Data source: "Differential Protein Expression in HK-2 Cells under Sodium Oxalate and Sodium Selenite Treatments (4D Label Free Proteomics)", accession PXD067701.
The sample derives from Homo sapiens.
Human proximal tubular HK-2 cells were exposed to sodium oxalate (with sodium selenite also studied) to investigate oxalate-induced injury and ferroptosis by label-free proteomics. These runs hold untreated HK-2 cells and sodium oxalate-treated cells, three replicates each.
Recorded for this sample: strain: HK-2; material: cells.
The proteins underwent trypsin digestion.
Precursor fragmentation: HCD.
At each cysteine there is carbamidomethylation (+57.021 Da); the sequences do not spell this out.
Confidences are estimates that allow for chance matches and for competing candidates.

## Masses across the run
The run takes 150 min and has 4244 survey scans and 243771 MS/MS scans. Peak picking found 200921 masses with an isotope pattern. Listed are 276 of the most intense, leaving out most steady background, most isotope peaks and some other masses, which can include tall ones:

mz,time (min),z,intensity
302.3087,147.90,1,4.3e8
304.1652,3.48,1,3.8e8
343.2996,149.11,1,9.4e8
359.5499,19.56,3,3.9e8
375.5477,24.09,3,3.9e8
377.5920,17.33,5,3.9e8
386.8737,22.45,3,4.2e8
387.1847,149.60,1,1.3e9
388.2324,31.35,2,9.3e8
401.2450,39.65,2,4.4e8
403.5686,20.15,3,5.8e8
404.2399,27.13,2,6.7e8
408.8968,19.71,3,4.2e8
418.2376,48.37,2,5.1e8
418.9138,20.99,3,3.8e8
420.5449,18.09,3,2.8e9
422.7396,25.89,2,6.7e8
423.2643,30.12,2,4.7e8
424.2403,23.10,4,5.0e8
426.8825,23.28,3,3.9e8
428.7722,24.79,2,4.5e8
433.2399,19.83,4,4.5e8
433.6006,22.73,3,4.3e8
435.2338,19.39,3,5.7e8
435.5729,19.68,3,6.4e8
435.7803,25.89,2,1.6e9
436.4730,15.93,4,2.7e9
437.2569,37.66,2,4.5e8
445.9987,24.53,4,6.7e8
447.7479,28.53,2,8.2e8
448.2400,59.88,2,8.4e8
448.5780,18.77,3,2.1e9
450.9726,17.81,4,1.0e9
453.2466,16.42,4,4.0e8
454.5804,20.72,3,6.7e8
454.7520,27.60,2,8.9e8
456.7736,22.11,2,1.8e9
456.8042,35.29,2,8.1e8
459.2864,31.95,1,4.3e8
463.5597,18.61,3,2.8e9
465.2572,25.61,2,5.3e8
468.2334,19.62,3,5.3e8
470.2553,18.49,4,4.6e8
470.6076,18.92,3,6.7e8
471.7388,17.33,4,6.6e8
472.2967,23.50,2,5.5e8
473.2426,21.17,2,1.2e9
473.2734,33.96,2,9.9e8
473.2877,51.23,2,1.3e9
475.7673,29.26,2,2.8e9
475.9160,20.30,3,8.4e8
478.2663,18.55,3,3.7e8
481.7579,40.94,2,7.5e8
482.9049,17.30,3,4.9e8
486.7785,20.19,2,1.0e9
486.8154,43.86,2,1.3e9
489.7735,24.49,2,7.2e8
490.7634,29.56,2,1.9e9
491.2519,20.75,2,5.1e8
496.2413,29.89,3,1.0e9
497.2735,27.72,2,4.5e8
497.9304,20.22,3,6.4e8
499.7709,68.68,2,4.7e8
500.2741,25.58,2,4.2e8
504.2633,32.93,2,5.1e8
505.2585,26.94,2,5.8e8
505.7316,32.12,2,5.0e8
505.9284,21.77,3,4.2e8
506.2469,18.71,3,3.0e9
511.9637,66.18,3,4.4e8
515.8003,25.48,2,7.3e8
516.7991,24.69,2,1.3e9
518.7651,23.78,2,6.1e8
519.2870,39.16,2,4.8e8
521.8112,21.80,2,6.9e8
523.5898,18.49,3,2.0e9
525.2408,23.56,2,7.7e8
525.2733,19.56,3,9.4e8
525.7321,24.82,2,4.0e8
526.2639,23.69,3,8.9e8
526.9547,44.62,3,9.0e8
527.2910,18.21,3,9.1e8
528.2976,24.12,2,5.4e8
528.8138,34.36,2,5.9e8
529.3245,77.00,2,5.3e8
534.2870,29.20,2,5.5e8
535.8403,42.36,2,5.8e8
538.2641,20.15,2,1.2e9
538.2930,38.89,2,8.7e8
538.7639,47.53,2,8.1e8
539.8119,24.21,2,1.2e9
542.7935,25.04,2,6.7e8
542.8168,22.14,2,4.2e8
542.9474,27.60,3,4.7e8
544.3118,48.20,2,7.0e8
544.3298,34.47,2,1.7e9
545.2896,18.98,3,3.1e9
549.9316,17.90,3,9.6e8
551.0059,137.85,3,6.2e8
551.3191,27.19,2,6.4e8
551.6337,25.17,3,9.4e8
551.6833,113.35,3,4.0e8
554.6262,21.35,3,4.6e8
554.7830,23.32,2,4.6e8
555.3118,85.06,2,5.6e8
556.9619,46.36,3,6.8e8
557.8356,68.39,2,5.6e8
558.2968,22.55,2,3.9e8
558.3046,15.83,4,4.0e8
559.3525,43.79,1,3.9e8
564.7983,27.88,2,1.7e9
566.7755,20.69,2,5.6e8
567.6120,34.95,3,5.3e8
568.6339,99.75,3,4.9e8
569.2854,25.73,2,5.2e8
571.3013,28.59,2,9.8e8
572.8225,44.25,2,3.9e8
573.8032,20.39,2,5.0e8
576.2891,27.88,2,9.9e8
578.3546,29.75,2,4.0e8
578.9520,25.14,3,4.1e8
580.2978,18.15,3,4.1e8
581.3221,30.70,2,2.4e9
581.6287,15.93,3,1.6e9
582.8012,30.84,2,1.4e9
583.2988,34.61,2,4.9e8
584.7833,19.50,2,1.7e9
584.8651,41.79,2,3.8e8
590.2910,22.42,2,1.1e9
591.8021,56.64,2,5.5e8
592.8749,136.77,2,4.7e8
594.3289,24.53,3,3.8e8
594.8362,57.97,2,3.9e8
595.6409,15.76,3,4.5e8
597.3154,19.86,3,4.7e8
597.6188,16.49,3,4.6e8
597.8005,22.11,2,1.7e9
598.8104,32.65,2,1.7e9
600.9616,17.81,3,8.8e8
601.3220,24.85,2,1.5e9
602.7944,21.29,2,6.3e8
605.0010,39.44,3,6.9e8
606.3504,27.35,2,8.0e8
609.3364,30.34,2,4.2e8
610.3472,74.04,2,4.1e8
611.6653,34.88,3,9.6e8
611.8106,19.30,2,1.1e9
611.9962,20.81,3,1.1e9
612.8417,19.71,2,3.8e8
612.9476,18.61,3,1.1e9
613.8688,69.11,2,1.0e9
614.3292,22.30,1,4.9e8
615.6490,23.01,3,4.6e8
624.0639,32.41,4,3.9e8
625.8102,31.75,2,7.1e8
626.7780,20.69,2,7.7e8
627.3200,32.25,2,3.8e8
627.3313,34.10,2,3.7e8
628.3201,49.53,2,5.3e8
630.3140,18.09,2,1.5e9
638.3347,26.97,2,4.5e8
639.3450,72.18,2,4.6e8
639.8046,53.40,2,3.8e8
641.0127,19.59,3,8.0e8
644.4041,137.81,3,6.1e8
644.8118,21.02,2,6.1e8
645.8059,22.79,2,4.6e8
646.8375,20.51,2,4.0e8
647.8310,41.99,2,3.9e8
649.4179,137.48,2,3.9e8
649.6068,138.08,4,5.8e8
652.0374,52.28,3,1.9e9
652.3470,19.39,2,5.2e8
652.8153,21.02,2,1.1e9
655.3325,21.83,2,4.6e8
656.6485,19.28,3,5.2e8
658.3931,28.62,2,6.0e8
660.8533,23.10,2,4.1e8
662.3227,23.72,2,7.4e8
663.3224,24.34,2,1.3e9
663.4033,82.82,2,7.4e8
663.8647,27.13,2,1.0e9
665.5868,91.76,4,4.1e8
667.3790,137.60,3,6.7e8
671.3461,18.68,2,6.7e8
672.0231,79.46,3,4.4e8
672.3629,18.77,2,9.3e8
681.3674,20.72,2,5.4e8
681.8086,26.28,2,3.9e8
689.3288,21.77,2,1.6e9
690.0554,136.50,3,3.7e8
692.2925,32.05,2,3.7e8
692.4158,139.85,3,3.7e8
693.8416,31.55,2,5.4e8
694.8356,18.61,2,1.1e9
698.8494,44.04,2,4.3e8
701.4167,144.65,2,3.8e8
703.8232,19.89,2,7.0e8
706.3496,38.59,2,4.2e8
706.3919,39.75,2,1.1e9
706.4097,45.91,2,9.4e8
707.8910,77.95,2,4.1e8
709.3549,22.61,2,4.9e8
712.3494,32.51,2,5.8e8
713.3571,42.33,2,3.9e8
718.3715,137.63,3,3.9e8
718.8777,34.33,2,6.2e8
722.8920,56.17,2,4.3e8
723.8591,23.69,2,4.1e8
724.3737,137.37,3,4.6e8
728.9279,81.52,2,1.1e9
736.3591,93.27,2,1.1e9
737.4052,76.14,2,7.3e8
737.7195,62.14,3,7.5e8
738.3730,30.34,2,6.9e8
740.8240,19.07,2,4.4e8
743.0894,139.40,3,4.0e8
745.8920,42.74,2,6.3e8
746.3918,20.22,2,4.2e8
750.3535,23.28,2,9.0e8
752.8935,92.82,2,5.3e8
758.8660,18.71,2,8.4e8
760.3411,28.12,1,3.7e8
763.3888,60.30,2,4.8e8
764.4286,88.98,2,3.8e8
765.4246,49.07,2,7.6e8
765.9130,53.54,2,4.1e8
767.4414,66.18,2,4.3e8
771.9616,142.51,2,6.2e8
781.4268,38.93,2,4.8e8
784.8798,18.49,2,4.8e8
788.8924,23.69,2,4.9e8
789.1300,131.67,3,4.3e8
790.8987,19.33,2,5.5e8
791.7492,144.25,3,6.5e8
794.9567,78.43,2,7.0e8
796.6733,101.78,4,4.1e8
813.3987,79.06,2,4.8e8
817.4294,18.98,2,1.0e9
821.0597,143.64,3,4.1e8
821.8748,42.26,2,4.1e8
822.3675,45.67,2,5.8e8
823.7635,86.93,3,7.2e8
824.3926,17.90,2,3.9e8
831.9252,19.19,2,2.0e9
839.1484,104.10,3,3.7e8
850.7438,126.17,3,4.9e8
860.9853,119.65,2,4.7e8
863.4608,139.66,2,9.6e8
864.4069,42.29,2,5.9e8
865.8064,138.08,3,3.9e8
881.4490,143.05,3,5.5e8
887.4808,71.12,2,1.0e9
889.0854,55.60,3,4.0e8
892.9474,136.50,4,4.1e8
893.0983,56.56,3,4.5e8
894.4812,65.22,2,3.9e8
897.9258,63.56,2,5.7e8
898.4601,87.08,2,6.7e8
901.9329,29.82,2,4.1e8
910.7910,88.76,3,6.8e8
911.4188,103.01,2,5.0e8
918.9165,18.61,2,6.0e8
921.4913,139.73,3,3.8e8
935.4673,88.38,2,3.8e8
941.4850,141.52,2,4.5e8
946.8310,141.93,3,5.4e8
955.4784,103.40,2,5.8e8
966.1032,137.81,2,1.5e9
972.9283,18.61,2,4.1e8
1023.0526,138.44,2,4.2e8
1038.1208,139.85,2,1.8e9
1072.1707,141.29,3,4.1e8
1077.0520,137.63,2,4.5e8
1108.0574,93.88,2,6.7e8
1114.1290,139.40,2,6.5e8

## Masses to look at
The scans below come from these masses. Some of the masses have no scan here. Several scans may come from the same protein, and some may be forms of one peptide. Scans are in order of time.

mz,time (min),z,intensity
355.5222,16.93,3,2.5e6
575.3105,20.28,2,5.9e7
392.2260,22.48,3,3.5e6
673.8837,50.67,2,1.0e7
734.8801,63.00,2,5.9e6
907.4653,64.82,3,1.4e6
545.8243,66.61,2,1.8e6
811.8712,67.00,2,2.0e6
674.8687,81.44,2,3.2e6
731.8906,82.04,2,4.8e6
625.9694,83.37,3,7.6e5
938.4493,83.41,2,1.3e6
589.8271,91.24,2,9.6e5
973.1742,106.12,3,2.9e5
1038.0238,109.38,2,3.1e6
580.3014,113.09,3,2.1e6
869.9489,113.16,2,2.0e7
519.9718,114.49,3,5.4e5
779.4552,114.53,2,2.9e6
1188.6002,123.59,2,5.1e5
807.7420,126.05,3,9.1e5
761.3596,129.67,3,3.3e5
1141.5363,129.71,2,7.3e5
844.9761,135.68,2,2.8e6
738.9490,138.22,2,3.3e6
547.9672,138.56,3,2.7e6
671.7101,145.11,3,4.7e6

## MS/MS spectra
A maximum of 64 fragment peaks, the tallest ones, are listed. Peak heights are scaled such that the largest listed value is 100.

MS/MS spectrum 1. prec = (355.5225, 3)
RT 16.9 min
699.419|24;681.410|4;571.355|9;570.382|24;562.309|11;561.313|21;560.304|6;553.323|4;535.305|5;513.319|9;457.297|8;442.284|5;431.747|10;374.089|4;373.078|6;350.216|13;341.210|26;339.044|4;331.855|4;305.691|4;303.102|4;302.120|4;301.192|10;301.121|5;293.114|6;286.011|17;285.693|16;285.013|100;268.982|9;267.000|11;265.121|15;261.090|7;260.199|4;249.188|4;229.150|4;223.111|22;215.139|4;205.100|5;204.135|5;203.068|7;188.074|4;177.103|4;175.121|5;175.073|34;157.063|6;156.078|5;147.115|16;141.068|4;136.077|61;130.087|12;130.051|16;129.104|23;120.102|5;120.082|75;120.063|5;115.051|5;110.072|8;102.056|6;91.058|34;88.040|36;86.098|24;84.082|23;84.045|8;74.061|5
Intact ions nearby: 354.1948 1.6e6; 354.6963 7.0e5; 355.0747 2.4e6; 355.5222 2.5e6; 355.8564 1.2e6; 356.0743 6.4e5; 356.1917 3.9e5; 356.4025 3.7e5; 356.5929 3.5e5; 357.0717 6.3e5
Fragment annotation: y1 +K = 147.12, y1(2+) = 74.06, y2 +G = 204.14, y3 +P = 301.19, y4 +R = 457.30, y4(2+) = 229.15, y5 +I = 570.38, y5(2+) = 285.69, y6 +E = 699.42, y6(2+) = 350.22, y7(2+) +Y = 431.75, b2 +DS = 203.07, y1-H2O = 129.10, y1-NH3 = 130.09, y6-H2O = 681.41, y6-H2O(2+) = 341.21, a1 = 88.04, a2 = 175.07, int(YEIR) = 562.31, imm(E-H2O) = 84.05, imm(K-NH3) = 84.08, imm(L/I) = 86.10, imm(E) = 102.06, imm(Y) = 136.08
Top candidate: DSYEIRPGK (0.99)

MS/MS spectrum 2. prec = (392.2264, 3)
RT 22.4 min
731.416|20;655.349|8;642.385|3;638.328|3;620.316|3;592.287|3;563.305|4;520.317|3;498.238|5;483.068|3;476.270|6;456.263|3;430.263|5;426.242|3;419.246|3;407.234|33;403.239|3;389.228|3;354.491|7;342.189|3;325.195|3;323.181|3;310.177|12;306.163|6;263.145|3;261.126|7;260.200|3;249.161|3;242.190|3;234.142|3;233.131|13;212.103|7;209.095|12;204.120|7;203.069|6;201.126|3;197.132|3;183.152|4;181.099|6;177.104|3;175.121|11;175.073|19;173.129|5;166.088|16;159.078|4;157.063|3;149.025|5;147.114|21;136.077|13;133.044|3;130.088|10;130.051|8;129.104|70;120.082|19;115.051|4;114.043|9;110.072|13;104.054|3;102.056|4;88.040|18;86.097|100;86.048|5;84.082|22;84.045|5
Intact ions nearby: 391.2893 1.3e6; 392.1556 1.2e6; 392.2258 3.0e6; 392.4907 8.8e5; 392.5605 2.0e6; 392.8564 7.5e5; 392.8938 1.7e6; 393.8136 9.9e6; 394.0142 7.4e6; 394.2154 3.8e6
Fragment annotation: y1 +K = 147.11, y2 +Y = 310.18, y3 +P = 407.23, y3(2+) = 204.12, y4 +I = 520.32, y6 +PN = 731.42, y7(2+) +K = 430.26, b2 +DS = 203.07, b6 = 655.35, y1-H2O = 129.10, y1-NH3 = 130.09, b4-H2O = 426.24, b6-NH3 = 638.33, a1 = 88.04, a2 = 175.07, int(SL-CO) = 173.13, int(SL) = 201.13, int(PN) = 212.10, int(PY-CO) = 233.13, int(LK) = 242.19, int(PY) = 261.13, imm(K-NH3) = 84.08, imm(L/I) = 86.10, imm(Y) = 136.08
Top candidate: DSLKPNIPYK (0.99)

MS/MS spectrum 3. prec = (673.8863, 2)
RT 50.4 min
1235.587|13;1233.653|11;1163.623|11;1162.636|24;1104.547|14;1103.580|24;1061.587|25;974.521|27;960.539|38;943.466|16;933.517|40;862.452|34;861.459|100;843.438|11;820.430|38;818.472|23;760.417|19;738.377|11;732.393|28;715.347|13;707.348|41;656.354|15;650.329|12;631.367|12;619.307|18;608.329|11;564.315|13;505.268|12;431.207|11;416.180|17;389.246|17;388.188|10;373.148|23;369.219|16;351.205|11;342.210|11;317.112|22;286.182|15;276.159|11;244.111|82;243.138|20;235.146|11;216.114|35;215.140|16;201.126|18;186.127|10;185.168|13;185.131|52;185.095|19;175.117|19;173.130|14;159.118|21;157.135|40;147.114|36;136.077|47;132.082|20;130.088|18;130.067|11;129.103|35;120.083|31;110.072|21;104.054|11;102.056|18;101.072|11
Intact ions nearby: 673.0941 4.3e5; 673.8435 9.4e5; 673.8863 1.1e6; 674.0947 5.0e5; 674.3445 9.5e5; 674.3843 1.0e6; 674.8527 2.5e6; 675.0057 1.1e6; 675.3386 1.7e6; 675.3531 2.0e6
Fragment annotation: y1 +K = 147.11, y2 +E = 276.16, y3 +L = 389.25, y5 +EI = 631.37, y6 +E = 760.42, y7 +T = 861.46, y8 +V = 960.54, y9 +T = 1061.59, y10 +T = 1162.64, b2 +LA = 185.13, b3 +T = 286.18, y1-H2O = 129.10, y1-NH3 = 130.09, y11-H2O(2+) = 608.33, b4-H2O = 369.22, a2 = 157.14, imm(E) = 102.06
Top candidate: LATTVTEEILEK (0.99)

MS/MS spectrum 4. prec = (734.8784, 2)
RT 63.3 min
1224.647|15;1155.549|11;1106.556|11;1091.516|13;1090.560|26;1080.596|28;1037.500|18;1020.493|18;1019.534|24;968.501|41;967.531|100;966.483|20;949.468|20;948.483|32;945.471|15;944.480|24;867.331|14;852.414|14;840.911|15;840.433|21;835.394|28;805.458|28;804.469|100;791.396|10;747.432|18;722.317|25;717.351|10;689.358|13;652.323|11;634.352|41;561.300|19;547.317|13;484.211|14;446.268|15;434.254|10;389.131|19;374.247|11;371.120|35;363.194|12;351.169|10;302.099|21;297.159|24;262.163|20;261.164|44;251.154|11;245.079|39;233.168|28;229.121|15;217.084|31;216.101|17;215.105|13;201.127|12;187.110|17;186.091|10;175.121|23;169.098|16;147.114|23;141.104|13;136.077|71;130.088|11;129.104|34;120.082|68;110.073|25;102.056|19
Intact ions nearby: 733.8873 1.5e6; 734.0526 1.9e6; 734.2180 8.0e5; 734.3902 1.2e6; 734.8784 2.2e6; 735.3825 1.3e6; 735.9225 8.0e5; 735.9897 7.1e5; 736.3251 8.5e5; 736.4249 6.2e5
Fragment annotation: y1 +R = 175.12, y3 +TS = 363.19, y5 +IA = 547.32, y6 +S = 634.35, y7 +L = 747.43, y8 +G = 804.47, y9 +Y = 967.53, y10 +L = 1080.60, y12 +GS = 1224.65, b2 +DE = 245.08, b3 +G = 302.10, b4 +S = 389.13, b8 = 835.39, b11 +SIA = 1106.56, b4-H2O = 371.12, b5-H2O = 484.21, a2 = 217.08, imm(E) = 102.06, imm(Y) = 136.08
Top candidate: DEGSLYGLSIATSR (0.99)

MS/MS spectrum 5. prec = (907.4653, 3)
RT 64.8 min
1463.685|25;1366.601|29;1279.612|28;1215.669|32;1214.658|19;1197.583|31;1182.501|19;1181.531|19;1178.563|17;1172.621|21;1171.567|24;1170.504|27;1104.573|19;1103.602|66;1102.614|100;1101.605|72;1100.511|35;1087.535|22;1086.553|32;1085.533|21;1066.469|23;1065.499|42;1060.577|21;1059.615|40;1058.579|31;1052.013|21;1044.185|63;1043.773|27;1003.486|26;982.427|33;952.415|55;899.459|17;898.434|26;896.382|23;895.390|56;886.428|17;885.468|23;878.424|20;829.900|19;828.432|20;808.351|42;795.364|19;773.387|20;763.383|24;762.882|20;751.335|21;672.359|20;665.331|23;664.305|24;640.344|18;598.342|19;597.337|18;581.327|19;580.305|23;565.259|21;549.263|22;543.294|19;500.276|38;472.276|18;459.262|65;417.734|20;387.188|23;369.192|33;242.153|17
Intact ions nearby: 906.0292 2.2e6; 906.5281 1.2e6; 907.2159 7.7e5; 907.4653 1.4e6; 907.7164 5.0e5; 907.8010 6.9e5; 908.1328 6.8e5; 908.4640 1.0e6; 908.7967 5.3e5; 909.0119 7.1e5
Fragment annotation: y6 = 664.31, y8 +AC = 895.39, y9 +G = 952.42, y10 +L = 1065.50, y11 +L = 1178.56, y12 +T = 1279.61, b15(2+) = 828.43, b14-H2O(2+) = 762.88, b14-NH3(2+) = 763.38
Top candidate: VNHKDPHVAMQALTLLGACVSNCGK (0.90)

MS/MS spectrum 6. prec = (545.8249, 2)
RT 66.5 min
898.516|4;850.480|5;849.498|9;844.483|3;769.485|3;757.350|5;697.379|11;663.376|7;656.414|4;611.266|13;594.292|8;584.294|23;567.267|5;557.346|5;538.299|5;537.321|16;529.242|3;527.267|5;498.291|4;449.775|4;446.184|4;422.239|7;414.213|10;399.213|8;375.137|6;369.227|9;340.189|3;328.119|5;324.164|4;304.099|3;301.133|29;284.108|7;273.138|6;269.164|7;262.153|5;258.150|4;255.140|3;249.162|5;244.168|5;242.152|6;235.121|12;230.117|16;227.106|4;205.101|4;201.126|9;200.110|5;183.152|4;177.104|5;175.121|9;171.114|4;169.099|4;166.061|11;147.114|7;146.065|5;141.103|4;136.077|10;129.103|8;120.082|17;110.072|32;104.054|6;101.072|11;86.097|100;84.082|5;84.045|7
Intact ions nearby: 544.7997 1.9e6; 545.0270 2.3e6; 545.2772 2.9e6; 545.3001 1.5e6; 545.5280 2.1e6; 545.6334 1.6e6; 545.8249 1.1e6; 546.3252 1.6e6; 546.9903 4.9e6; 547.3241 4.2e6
Fragment annotation: no assignments
Top candidate: no reliable match

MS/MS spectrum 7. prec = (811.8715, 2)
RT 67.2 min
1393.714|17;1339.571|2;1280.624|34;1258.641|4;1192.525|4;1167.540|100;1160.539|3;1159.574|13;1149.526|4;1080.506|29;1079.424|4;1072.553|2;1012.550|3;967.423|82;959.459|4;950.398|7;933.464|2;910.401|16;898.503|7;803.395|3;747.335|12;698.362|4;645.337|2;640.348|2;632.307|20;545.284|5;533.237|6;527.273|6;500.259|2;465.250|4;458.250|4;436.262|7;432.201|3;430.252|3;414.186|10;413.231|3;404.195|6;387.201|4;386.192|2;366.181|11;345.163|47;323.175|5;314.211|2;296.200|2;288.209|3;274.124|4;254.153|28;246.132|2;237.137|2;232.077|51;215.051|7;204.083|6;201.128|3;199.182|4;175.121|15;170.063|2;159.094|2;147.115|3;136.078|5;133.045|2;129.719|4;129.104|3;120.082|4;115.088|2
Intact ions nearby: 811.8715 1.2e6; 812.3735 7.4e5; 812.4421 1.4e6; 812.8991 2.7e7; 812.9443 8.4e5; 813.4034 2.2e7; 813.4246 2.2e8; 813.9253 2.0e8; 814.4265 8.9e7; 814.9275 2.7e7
Fragment annotation: y1 +R = 175.12, y8 = 950.40, y9 +E = 1079.42, y10 +L = 1192.53, y11 +F = 1339.57, imm(F) = 120.08, imm(C(cam)) = 133.05, imm(W) = 159.09
Top candidate: WPFLEGCACTPER (0.70)

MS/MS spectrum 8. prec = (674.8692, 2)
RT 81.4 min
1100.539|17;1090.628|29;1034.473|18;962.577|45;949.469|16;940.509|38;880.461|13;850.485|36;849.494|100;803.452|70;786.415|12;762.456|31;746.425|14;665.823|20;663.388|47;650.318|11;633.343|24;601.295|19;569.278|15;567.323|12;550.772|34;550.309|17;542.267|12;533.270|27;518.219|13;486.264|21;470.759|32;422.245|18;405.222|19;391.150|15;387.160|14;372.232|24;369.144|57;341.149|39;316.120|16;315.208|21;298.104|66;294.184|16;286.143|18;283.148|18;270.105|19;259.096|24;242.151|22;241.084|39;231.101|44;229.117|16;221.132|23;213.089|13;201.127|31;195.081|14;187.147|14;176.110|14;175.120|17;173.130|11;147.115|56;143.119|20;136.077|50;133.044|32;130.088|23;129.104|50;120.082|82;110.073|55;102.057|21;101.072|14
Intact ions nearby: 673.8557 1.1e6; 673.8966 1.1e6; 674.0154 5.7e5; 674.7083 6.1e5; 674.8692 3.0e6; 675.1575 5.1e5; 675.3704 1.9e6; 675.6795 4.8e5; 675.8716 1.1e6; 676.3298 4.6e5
Fragment annotation: y1 +K = 147.12, y2 +F = 294.18, y3 +Q = 422.25, y4 +Q = 550.31, y5 +L = 663.39, y6 +V = 762.46, y7 +S = 849.49, y8 +L = 962.58, y10 +GA = 1090.63, b2 +EE = 259.10, b3 +G = 316.12, b4 +A = 387.16, y1-H2O = 129.10, y1-NH3 = 130.09, y3-NH3 = 405.22, y4-NH3 = 533.27, b2-H2O = 241.08, b3-H2O = 298.10, b4-H2O = 369.14, a1 = 102.06, a2 = 231.10, int(LS-CO) = 173.13, int(LS) = 201.13, int(LQ) = 242.15, imm(Q) = 101.07, imm(F) = 120.08
Top candidate: EEGALSVLQQFK (0.99)

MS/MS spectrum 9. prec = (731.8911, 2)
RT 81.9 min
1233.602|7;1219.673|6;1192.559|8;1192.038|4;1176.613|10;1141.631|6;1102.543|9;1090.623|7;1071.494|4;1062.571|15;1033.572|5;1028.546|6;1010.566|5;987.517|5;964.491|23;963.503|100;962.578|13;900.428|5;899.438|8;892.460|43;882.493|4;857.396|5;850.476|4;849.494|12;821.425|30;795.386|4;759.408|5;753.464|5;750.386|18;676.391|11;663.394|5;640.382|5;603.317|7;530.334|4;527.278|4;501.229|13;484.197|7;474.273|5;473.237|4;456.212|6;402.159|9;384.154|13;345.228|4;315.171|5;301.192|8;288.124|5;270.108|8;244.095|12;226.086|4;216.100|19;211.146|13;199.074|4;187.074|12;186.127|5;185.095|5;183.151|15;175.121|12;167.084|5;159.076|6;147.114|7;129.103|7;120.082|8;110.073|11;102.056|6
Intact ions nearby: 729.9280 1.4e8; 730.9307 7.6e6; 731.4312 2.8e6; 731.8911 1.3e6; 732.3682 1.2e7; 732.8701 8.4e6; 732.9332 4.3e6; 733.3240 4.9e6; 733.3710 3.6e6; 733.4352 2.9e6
Compared with scan 8, this peptide measures about 114.04 Da heavier. Recurring here: scan 8's y1, y5, y7, y8 and y10.
Fragment annotation: y1 +K = 147.11, y5 = 663.39, y7 +SV = 849.49, y8 +L = 962.58, y10 +GA = 1090.62, y11 +E = 1219.67, b2 +NE = 244.10, y1-H2O = 129.10, b2-H2O = 226.09, a2 = 216.10, imm(E) = 102.06, imm(F) = 120.08
Top candidate: NEEGALSVLQQFK (0.85)

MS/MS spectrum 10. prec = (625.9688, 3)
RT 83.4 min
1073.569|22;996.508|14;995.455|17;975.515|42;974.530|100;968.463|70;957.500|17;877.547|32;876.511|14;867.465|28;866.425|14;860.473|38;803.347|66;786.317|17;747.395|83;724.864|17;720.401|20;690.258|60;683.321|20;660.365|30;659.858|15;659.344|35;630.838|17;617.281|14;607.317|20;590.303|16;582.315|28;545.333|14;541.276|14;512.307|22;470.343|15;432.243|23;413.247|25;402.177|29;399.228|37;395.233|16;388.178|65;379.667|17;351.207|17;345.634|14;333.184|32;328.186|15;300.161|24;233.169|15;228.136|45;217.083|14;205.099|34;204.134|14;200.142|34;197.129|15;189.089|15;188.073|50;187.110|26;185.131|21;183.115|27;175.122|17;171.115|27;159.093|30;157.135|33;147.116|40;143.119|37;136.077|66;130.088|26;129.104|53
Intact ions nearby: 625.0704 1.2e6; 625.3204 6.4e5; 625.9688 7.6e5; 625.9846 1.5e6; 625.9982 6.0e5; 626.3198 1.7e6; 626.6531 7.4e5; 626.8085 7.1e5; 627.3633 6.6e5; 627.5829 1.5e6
Fragment annotation: y1 +K = 147.12, y3 +TF = 395.23, y7 = 866.43, y8 +E = 995.46, b2 +AI = 185.13, y1-H2O = 129.10, y1-NH3 = 130.09, a2 = 157.14, imm(Y) = 136.08
Top candidate: AIYDFEAAEDNELTFK (0.90)

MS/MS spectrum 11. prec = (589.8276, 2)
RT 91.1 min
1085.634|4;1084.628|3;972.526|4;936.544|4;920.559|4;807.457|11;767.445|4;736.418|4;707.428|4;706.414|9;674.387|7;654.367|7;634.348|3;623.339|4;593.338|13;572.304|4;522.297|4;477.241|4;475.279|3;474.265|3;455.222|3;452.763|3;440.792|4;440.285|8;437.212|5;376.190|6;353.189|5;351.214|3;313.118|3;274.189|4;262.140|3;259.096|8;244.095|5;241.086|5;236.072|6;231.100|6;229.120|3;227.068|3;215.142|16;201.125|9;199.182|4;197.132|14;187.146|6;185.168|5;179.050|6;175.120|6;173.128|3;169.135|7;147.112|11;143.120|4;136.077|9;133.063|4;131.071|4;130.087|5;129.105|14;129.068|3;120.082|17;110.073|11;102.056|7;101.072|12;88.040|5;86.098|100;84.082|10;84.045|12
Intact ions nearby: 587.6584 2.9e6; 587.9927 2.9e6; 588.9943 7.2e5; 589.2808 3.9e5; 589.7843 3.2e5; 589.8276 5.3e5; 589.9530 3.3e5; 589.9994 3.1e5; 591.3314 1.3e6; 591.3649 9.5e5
Fragment annotation: y1 +K = 147.11, y5 = 593.34, y6 +L = 706.41, y7 +T = 807.46, y8 +L = 920.56, b2 +EE = 259.10, y1-H2O = 129.11, y1-NH3 = 130.09, b2-H2O = 241.09, b4-H2O = 455.22, a1 = 102.06, a2 = 231.10, int(LT-CO) = 187.15, int(LT) = 215.14, imm(E-H2O) = 84.05, imm(K-NH3) = 84.08, imm(L/I) = 86.10, imm(F) = 120.08
Top candidate: EELTLGEFLK (0.99)

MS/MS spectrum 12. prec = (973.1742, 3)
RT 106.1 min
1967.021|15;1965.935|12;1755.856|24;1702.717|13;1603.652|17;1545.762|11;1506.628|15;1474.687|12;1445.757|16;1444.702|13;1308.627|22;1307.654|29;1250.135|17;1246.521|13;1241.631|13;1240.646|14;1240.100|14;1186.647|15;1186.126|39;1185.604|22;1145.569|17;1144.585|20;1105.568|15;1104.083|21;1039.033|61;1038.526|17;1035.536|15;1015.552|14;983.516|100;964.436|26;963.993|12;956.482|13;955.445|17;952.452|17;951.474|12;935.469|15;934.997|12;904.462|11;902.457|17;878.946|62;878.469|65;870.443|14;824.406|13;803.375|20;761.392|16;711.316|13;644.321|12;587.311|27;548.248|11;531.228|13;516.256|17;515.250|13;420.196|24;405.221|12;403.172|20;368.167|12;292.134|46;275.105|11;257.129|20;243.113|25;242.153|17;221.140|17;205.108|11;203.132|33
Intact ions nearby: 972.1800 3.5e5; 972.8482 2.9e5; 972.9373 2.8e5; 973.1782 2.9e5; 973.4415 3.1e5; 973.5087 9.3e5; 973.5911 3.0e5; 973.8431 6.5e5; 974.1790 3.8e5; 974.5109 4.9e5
Fragment annotation: y5 = 587.31, y7 +TD = 803.38, y8 +V = 902.46, y9 +L = 1015.55, y10 +E = 1144.59, y11 +Y = 1307.65, y12 +H = 1444.70, y13 +T = 1545.76, y15 +PL = 1755.86, y15(2+) = 878.47, y16(2+) +L = 935.00, y17(2+) +P = 983.52, y19(2+) +LQ = 1104.08, y20(2+) +Y = 1185.60, b2 +YQ = 292.13, b3 +Q = 420.20, b4 +Q = 548.25, b5 +Y = 711.32, b6 +L = 824.41, b7 +Q = 952.45, y18-H2O(2+) = 1038.53, y18-NH3(2+) = 1039.03, y21-H2O(2+) = 1240.65, b2-NH3 = 275.11, b3-NH3 = 403.17, b4-NH3 = 531.23, b9-NH3 = 1145.57, b10-H2O = 1241.63, b14-NH3(2+) = 878.95, int(LQ) = 242.15, int(QQ) = 257.13
Top candidate: YQQQYLQPLPLTHYELVTDAFGHR (0.99)

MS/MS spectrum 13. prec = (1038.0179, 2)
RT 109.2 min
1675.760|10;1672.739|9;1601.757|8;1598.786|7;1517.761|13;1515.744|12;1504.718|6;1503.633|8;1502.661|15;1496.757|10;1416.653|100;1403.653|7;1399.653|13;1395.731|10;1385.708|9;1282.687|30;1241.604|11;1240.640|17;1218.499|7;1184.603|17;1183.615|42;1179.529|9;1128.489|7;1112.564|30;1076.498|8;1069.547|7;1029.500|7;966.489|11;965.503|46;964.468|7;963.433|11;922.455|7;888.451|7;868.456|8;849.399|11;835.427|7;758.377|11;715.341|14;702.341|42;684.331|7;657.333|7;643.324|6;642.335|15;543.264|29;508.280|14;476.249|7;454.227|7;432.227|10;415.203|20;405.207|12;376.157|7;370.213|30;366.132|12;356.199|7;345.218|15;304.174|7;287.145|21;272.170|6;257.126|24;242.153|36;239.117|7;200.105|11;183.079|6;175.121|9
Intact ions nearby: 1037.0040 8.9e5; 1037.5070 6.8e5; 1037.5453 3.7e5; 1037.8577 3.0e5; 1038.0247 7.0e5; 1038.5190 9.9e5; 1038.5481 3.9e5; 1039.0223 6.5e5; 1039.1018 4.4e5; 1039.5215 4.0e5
Fragment annotation: y1 +R = 175.12, y2 +P = 272.17, y9 = 1069.55, y10 +N = 1183.62, y12 +YG = 1403.65, y12(2+) = 702.34, y13 +T = 1504.72, y15 +GN = 1675.76, b2 +AQ = 200.11, y14-NH3 = 1601.76, b2-NH3 = 183.08, precursor-NH3(2+) = 1029.50
Top candidate: AQTVGNTYGNFSLATMFPR (0.35)

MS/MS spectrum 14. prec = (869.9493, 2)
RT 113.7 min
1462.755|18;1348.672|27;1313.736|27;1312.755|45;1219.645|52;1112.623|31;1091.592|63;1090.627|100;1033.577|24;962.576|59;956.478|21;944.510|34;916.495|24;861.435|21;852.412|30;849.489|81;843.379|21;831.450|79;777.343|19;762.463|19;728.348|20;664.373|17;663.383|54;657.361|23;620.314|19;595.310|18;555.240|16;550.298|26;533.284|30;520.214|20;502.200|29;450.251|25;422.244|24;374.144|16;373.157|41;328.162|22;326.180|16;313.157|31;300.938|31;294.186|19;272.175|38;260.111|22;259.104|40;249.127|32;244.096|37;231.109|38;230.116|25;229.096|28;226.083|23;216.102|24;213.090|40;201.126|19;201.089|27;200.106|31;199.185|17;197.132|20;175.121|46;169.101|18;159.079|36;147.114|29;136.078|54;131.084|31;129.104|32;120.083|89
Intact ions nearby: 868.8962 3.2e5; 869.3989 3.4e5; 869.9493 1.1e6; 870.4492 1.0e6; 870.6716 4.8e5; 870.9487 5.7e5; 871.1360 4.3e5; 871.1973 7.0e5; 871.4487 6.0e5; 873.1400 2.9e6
Compared with scan 9, the neutral mass is about 276.12 Da heavier. Shared peaks include that scan's y1, y5, y7, y8 and y10. Shifted by that mass: scan 9's b2 to 520.21 (b4 here).
Fragment annotation: y1 +K = 147.11, y2 +F = 294.19, y3 +Q = 422.24, y4 +Q = 550.30, y5 +L = 663.38, y6 +V = 762.46, y7 +S = 849.49, y8 +L = 962.58, y10 +GA = 1090.63, y11 +E = 1219.65, y13 +NE = 1462.76, b4 = 520.21, y1-H2O = 129.10, y4-NH3 = 533.28, b2-H2O = 259.10, b3-H2O = 373.16, b3-NH3 = 374.14, b4-H2O = 502.20, a2 = 249.13, precursor-NH3(2+) = 861.44, imm(F) = 120.08
Top candidate: EFNEEGALSVLQQFK (0.99)

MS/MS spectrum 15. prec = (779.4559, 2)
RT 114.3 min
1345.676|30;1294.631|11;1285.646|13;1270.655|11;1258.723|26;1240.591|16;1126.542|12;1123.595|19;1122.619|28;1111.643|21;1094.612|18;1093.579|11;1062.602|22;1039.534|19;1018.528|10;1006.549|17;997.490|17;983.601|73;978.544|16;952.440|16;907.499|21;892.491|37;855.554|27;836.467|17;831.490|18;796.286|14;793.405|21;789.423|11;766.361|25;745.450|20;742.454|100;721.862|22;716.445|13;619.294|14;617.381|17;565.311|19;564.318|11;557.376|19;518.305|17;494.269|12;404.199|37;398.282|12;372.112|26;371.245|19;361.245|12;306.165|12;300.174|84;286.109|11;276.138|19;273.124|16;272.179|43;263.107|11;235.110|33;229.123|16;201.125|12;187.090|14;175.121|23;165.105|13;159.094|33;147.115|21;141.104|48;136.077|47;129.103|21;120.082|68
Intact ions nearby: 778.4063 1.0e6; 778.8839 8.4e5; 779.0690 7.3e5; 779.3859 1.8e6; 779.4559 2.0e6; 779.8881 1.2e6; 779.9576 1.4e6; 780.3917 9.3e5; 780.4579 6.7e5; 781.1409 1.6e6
Fragment annotation: y1 +K = 147.12, y8 = 742.45, y9 +I = 855.55, y11 +GA = 983.60, y12 +Q = 1111.64, y13 +F = 1258.72, b2 +LW = 300.17, y1-H2O = 129.10, y2-NH3 = 201.13, a2 = 272.18, imm(F) = 120.08, imm(W) = 159.09
Top candidate: LWFQGAIPAAIATAK (0.90)
Probable co-eluting peptide: LDLPNRPETSFLWFTNPCK, 3+, precursor 779.07. Ions: b2 = 229.12, y3 = 404.20, y5 = 619.29, y6 = 766.36, y7 = 952.44, b10 = 1123.60, b11 = 1270.66

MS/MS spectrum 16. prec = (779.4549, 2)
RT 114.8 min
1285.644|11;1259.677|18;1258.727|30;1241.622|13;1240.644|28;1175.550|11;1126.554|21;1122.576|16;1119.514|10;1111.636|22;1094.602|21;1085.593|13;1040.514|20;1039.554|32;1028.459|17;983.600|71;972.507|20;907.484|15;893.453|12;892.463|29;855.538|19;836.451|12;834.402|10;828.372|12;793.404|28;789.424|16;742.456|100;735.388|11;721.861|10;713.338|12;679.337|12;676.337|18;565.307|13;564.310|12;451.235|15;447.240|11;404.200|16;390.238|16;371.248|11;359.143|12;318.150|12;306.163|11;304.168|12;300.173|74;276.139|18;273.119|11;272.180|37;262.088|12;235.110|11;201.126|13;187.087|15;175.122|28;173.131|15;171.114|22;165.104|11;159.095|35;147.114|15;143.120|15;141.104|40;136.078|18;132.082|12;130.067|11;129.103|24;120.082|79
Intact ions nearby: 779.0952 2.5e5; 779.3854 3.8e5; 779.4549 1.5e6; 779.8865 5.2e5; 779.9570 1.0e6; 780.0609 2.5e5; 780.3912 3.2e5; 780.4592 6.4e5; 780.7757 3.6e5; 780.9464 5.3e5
The same precursor as scan 15 and at about the same time. The peaks in common include that scan's b2, y1, y8, y9, y11 and y13.
Fragment annotation: y1 +K = 147.11, y4 +ATA = 390.24, y8 = 742.46, y9 +I = 855.54, y11 +GA = 983.60, y13 +FQ = 1258.73, b2 +LW = 300.17, b3 +F = 447.24, y1-H2O = 129.10, y2-NH3 = 201.13, a2 = 272.18, int(FQ) = 276.14, int(FQGA) = 404.20, imm(F) = 120.08, imm(W) = 159.10
Top candidate: LWFQGAIPAAIATAK (0.99)

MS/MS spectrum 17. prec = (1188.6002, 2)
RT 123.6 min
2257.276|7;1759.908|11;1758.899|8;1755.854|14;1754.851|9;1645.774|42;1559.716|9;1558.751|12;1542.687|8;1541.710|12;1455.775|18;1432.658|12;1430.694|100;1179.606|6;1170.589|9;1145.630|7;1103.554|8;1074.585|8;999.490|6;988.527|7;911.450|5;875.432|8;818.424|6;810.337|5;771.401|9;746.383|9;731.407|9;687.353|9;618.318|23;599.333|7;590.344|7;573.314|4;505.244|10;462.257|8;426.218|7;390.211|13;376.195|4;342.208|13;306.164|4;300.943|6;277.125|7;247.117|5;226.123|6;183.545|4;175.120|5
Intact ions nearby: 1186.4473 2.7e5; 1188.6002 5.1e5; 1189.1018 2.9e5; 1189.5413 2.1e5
Fragment annotation: y1 +R = 175.12, y2 +M = 306.16, y4 +GV = 462.26, y6 +FH = 746.38, y7 +E = 875.43, y8 +L = 988.53, y9 +D = 1103.55, y12 +PTE = 1430.69, y13 +Q = 1558.75, y14 +S = 1645.77, y15 +I = 1758.90, b3 +LDL = 342.21, b5 +FE = 618.32, b6 +I = 731.41, b7 +S = 818.42, y13-NH3 = 1541.71, precursor-H2O(2+) = 1179.61, int(QP) = 226.12, y15+i = 1759.91
Top candidate: LDLFEISQPTEDLEFHGVMR (0.99)

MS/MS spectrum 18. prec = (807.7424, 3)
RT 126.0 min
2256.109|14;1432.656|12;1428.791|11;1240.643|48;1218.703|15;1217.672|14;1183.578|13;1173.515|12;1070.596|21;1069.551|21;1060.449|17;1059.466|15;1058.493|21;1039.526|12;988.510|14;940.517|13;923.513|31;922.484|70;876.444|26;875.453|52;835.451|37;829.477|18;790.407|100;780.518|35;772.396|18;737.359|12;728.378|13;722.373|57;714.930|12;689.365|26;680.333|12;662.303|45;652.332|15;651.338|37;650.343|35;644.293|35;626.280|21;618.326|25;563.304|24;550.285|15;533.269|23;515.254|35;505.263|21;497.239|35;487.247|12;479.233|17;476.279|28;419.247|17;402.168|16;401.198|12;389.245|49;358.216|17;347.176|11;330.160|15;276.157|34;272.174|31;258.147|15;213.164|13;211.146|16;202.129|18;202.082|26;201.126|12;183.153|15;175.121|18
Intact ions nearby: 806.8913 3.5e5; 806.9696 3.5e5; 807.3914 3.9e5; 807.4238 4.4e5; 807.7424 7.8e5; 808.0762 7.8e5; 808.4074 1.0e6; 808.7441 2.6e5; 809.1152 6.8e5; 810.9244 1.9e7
Fragment annotation: y1 +R = 175.12, y2 +P = 272.17, y3 +F = 419.25, y4 +M = 550.29, y5 +T = 651.34, y6 +A = 722.37, y7 +L = 835.45, y8 +S = 922.48, y9 +F = 1069.55, y10 +N = 1183.58, y11 +G = 1240.64, b3 +QFA = 347.18, b7-H2O = 728.38, int(TVG) = 258.15
Top candidate: QFAAQTVGNTYGNFSLATMFPR (0.99)

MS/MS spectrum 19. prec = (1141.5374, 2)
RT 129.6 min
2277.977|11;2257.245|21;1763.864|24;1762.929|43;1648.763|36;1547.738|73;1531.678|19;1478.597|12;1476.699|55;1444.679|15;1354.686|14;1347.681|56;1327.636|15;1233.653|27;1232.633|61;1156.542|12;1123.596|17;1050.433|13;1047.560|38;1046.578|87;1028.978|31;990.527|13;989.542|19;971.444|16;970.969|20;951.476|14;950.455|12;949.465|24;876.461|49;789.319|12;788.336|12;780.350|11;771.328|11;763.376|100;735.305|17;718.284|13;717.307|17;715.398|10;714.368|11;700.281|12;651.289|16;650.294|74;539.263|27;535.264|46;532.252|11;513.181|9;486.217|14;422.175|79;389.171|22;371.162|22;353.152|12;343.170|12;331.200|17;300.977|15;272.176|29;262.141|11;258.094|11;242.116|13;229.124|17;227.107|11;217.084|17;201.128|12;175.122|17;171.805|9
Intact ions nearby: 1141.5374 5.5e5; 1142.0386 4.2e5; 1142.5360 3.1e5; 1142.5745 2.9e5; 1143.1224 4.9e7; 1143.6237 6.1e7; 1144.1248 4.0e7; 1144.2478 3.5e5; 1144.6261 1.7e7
Fragment annotation: y2 +DK = 262.14, y3 +C = 422.18, y4 +I = 535.26, y5 +D = 650.29, y6 +L = 763.38, y7 +I = 876.46, y8 +L = 989.54, y9 +G = 1046.58, y10 +W = 1232.63, y11 +D = 1347.68, y12 +E = 1476.70, y13 +A = 1547.74, y14 +T = 1648.76, b4 = 389.17, b7 +MNT = 735.31, b10 +AED = 1050.43, b3-H2O = 242.12, b4-H2O = 371.16, b7-H2O = 717.31, b7-NH3 = 718.28, b8-H2O = 788.34, b8-NH3 = 789.32, int(SE) = 217.08
Top candidate: ATSEMNTAEDWGLILDICDK (0.99)

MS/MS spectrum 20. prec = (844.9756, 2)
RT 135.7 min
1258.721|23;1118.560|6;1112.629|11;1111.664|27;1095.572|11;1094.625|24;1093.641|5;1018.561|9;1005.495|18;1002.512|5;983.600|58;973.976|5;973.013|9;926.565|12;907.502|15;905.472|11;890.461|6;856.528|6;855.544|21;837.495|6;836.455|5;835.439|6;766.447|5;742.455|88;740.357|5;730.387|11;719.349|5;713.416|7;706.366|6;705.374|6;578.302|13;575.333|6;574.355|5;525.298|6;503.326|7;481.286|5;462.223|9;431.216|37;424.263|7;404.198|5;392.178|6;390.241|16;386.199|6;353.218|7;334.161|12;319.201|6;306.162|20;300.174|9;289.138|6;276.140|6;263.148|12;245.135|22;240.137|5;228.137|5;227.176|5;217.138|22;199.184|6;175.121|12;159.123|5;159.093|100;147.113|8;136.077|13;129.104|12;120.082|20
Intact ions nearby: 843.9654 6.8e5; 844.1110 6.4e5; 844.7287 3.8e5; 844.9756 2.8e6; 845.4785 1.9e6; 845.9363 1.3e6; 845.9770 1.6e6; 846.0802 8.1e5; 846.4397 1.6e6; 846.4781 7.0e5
Compared with scan 15, this peptide measures about 131.04 Da heavier. The peaks in common include scan 15's y1, y8, y9, y11, y12 and y13. Shifted by that mass: that scan's b2 to 431.22 (b3 here).
Fragment annotation: y1 +K = 147.11, y3 +TA = 319.20, y4 +A = 390.24, y5 +I = 503.33, y6 +A = 574.36, y8 +PA = 742.46, y9 +I = 855.54, y10 +A = 926.57, y11 +G = 983.60, y12 +Q = 1111.66, y13 +F = 1258.72, b2 +ML = 245.14, b3 +W = 431.22, y1-H2O = 129.10, y12-H2O = 1093.64, y12-NH3 = 1094.63, a2 = 217.14, precursor-NH3(2+) = 836.46, int(PAA) = 240.14, int(FQ) = 276.14, int(LW) = 300.17, int(WF-CO) = 306.16, int(WF) = 334.16, int(FQGA) = 404.20, int(PAAIA) = 424.26, imm(F) = 120.08, imm(W) = 159.09
Top candidate: MLWFQGAIPAAIATAK (0.99)

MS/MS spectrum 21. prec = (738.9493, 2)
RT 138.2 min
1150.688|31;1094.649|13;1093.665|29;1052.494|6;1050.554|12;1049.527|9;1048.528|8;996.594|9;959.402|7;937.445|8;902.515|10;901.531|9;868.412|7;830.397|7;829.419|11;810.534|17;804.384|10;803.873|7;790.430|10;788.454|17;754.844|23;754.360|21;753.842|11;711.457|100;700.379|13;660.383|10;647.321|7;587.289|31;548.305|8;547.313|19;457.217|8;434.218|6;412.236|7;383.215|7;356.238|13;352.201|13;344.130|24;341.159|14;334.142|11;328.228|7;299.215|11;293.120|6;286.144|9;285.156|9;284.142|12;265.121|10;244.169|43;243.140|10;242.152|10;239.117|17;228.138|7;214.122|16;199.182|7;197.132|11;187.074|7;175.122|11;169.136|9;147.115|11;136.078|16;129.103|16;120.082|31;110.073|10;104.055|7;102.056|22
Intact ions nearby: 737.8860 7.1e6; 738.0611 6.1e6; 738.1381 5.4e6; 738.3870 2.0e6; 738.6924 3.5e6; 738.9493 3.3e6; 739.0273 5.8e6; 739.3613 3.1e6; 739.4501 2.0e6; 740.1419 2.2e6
Fragment annotation: y1 +R = 175.12, y7 = 711.46, y7(2+) = 356.24, y8 +V = 810.53, y9 +W = 996.59, y10 +P = 1093.67, y11 +G = 1150.69, b3 +VGG = 214.12, a2 = 129.10, int(GGL) = 228.14, int(PWV) = 383.22
Top candidate: VGGLGPWVPLAALAR (0.99)

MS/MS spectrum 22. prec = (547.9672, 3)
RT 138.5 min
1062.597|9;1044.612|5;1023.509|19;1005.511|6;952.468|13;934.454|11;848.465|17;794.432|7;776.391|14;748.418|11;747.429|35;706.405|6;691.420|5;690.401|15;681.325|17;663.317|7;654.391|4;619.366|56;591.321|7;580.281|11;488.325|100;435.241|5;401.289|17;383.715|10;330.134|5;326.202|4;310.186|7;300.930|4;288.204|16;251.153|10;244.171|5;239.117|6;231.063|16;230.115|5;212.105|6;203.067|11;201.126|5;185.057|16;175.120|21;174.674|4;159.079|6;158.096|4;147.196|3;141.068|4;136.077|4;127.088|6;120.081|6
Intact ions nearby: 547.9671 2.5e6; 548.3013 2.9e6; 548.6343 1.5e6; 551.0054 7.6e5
Fragment annotation: y1 +R = 175.12, y2 +L = 288.20, y3 +L = 401.29, y4 +S = 488.33, y5 +M = 619.37, y5(2+) = 310.19, y6 +A = 690.40, y7 +G = 747.43, y8 +T = 848.47, y10 +TL = 1062.60, y13(2+) +VLH = 706.41, b2 +DD = 231.06, b3 +V = 330.13, b5 +LH = 580.28, b6 +T = 681.33, b9 +LTG = 952.47, b10 +A = 1023.51, y1-NH3 = 158.10, y10-H2O = 1044.61, y11-H2O(2+) = 591.32, b6-H2O = 663.32, b7-H2O = 776.39, b9-H2O = 934.45, b10-H2O = 1005.51, a2 = 203.07, int(TG-H2O) = 141.07, int(TG) = 159.08, int(SL) = 201.13, int(TGA-H2O) = 212.11, int(TGA) = 230.12, int(HT) = 239.12, int(LH) = 251.15
Top candidate: DDVLHTLTGAMSLLR (0.99)

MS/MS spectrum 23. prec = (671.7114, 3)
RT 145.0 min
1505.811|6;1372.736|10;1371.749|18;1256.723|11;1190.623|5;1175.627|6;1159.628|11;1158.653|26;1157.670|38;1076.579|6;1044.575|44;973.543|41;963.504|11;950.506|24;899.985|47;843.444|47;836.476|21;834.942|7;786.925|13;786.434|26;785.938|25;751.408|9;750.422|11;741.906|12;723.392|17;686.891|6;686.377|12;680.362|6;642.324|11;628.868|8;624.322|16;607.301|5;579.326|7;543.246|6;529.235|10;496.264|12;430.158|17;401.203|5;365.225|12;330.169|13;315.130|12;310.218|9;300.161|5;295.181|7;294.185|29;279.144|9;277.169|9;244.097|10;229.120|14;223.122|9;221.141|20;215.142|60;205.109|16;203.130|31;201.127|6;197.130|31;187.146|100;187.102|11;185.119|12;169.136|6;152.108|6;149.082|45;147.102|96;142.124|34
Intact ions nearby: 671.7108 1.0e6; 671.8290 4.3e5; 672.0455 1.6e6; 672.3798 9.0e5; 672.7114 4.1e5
Fragment annotation: y2 +FK = 294.19, y3 +A = 365.23, y4 +M = 496.26, y5 +Q = 624.32, y6 +V = 723.39, y7 +L = 836.48, y8 +H = 973.54, y9 +A = 1044.58, y10 +L = 1157.67, y10(2+) = 579.33, y11 +V = 1256.72, y11(2+) = 628.87, y12 +D = 1371.75, y12(2+) = 686.38, y14(2+) +AQ = 785.94, y15(2+) +D = 843.44, y16(2+) +L = 899.99, y17(2+) +T = 950.51, b2 +IT = 215.14, y5-NH3 = 607.30, y13-NH3(2+) = 741.91, y15-NH3(2+) = 834.94, b2-H2O = 197.13, b3-H2O = 310.22, b11-H2O = 1159.63, b13-NH3 = 1372.74, b13-NH3(2+) = 686.89, b14-H2O(2+) = 750.42, a2 = 187.15, int(LD-CO) = 201.13, int(LD) = 229.12, int(QD) = 244.10, int(DAQ) = 315.13, int(TLD) = 330.17, int(TLDA) = 401.20, int(DAQD) = 430.16, y14(2+)+i = 786.43
Top candidate: ITLDAQDVLAHLVQMAFK (0.99)

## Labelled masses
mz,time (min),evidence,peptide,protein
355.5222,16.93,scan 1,DSYEIRPGK,HNRNPR
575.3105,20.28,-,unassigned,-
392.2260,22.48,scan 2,DSLKPNIPYK,AFDN
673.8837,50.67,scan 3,LATTVTEEILEK,HNRNPR
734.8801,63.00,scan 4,DEGSLYGLSIATSR,UTP18
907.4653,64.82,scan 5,VNHKDPHVAMQALTLLGACVSNCGK,STAM
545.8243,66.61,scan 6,unassigned,-
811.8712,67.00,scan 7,WPFLEGCACTPER (uncertain),"BIRC5, if the peptide is right"
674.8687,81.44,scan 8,EEGALSVLQQFK,HNRNPR
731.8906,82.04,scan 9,NEEGALSVLQQFK,HNRNPR
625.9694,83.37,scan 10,AIYDFEAAEDNELTFK,STAM
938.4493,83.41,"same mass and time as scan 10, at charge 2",AIYDFEAAEDNELTFK,STAM
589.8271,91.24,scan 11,EELTLGEFLK,BIRC5
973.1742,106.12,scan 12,YQQQYLQPLPLTHYELVTDAFGHR,RBM15
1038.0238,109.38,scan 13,AQTVGNTYGNFSLATMFPR (only a guess),"UBXN4, if the peptide is right"
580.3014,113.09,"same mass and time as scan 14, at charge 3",EFNEEGALSVLQQFK,HNRNPR
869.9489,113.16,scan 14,EFNEEGALSVLQQFK,HNRNPR
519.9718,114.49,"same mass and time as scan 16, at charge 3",LWFQGAIPAAIATAK,UBXN4
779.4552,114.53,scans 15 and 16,LWFQGAIPAAIATAK,UBXN4
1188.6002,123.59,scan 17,LDLFEISQPTEDLEFHGVMR,AFDN
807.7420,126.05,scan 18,QFAAQTVGNTYGNFSLATMFPR,UBXN4
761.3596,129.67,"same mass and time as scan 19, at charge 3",ATSEMNTAEDWGLILDICDK,STAM
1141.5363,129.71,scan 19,ATSEMNTAEDWGLILDICDK,STAM
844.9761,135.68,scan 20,MLWFQGAIPAAIATAK,UBXN4
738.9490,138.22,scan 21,VGGLGPWVPLAALAR,RBM15
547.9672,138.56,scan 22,DDVLHTLTGAMSLLR,AFDN
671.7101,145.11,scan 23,ITLDAQDVLAHLVQMAFK,AFDN

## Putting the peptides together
- Scans 1, 3, 8, 9 and 14: 5 peptides of Heterogeneous nuclear ribonucleoprotein R (HNRNPR, O43390). These scans cover residues 70-84, 227-235 and 348-359 of its 633 residues.
- Scans 2, 17, 22 and 23: 4 peptides of Afadin (AFDN, P55196). These scans cover residues 25-44, 255-264, 711-728 and 760-774 of its 1824 residues.
- Scans 5, 10 and 19: 3 peptides of Signal transducing adapter molecule 1 (STAM, Q92783). These scans cover residues 16-35, 54-78 and 217-232 of its 540 residues.
- Scans 12 and 21: 2 peptides of RNA-binding protein 15 (RBM15, Q96T37). These scans cover residues 459-473 and 533-556 of its 977 residues.
- Scans 15, 16, 18 and 20: 3 peptides of UBX domain-containing protein 4 (UBXN4, Q92575). These scans cover residues 1-16 and 347-368 of its 508 residues. Scan 13 may belong here too.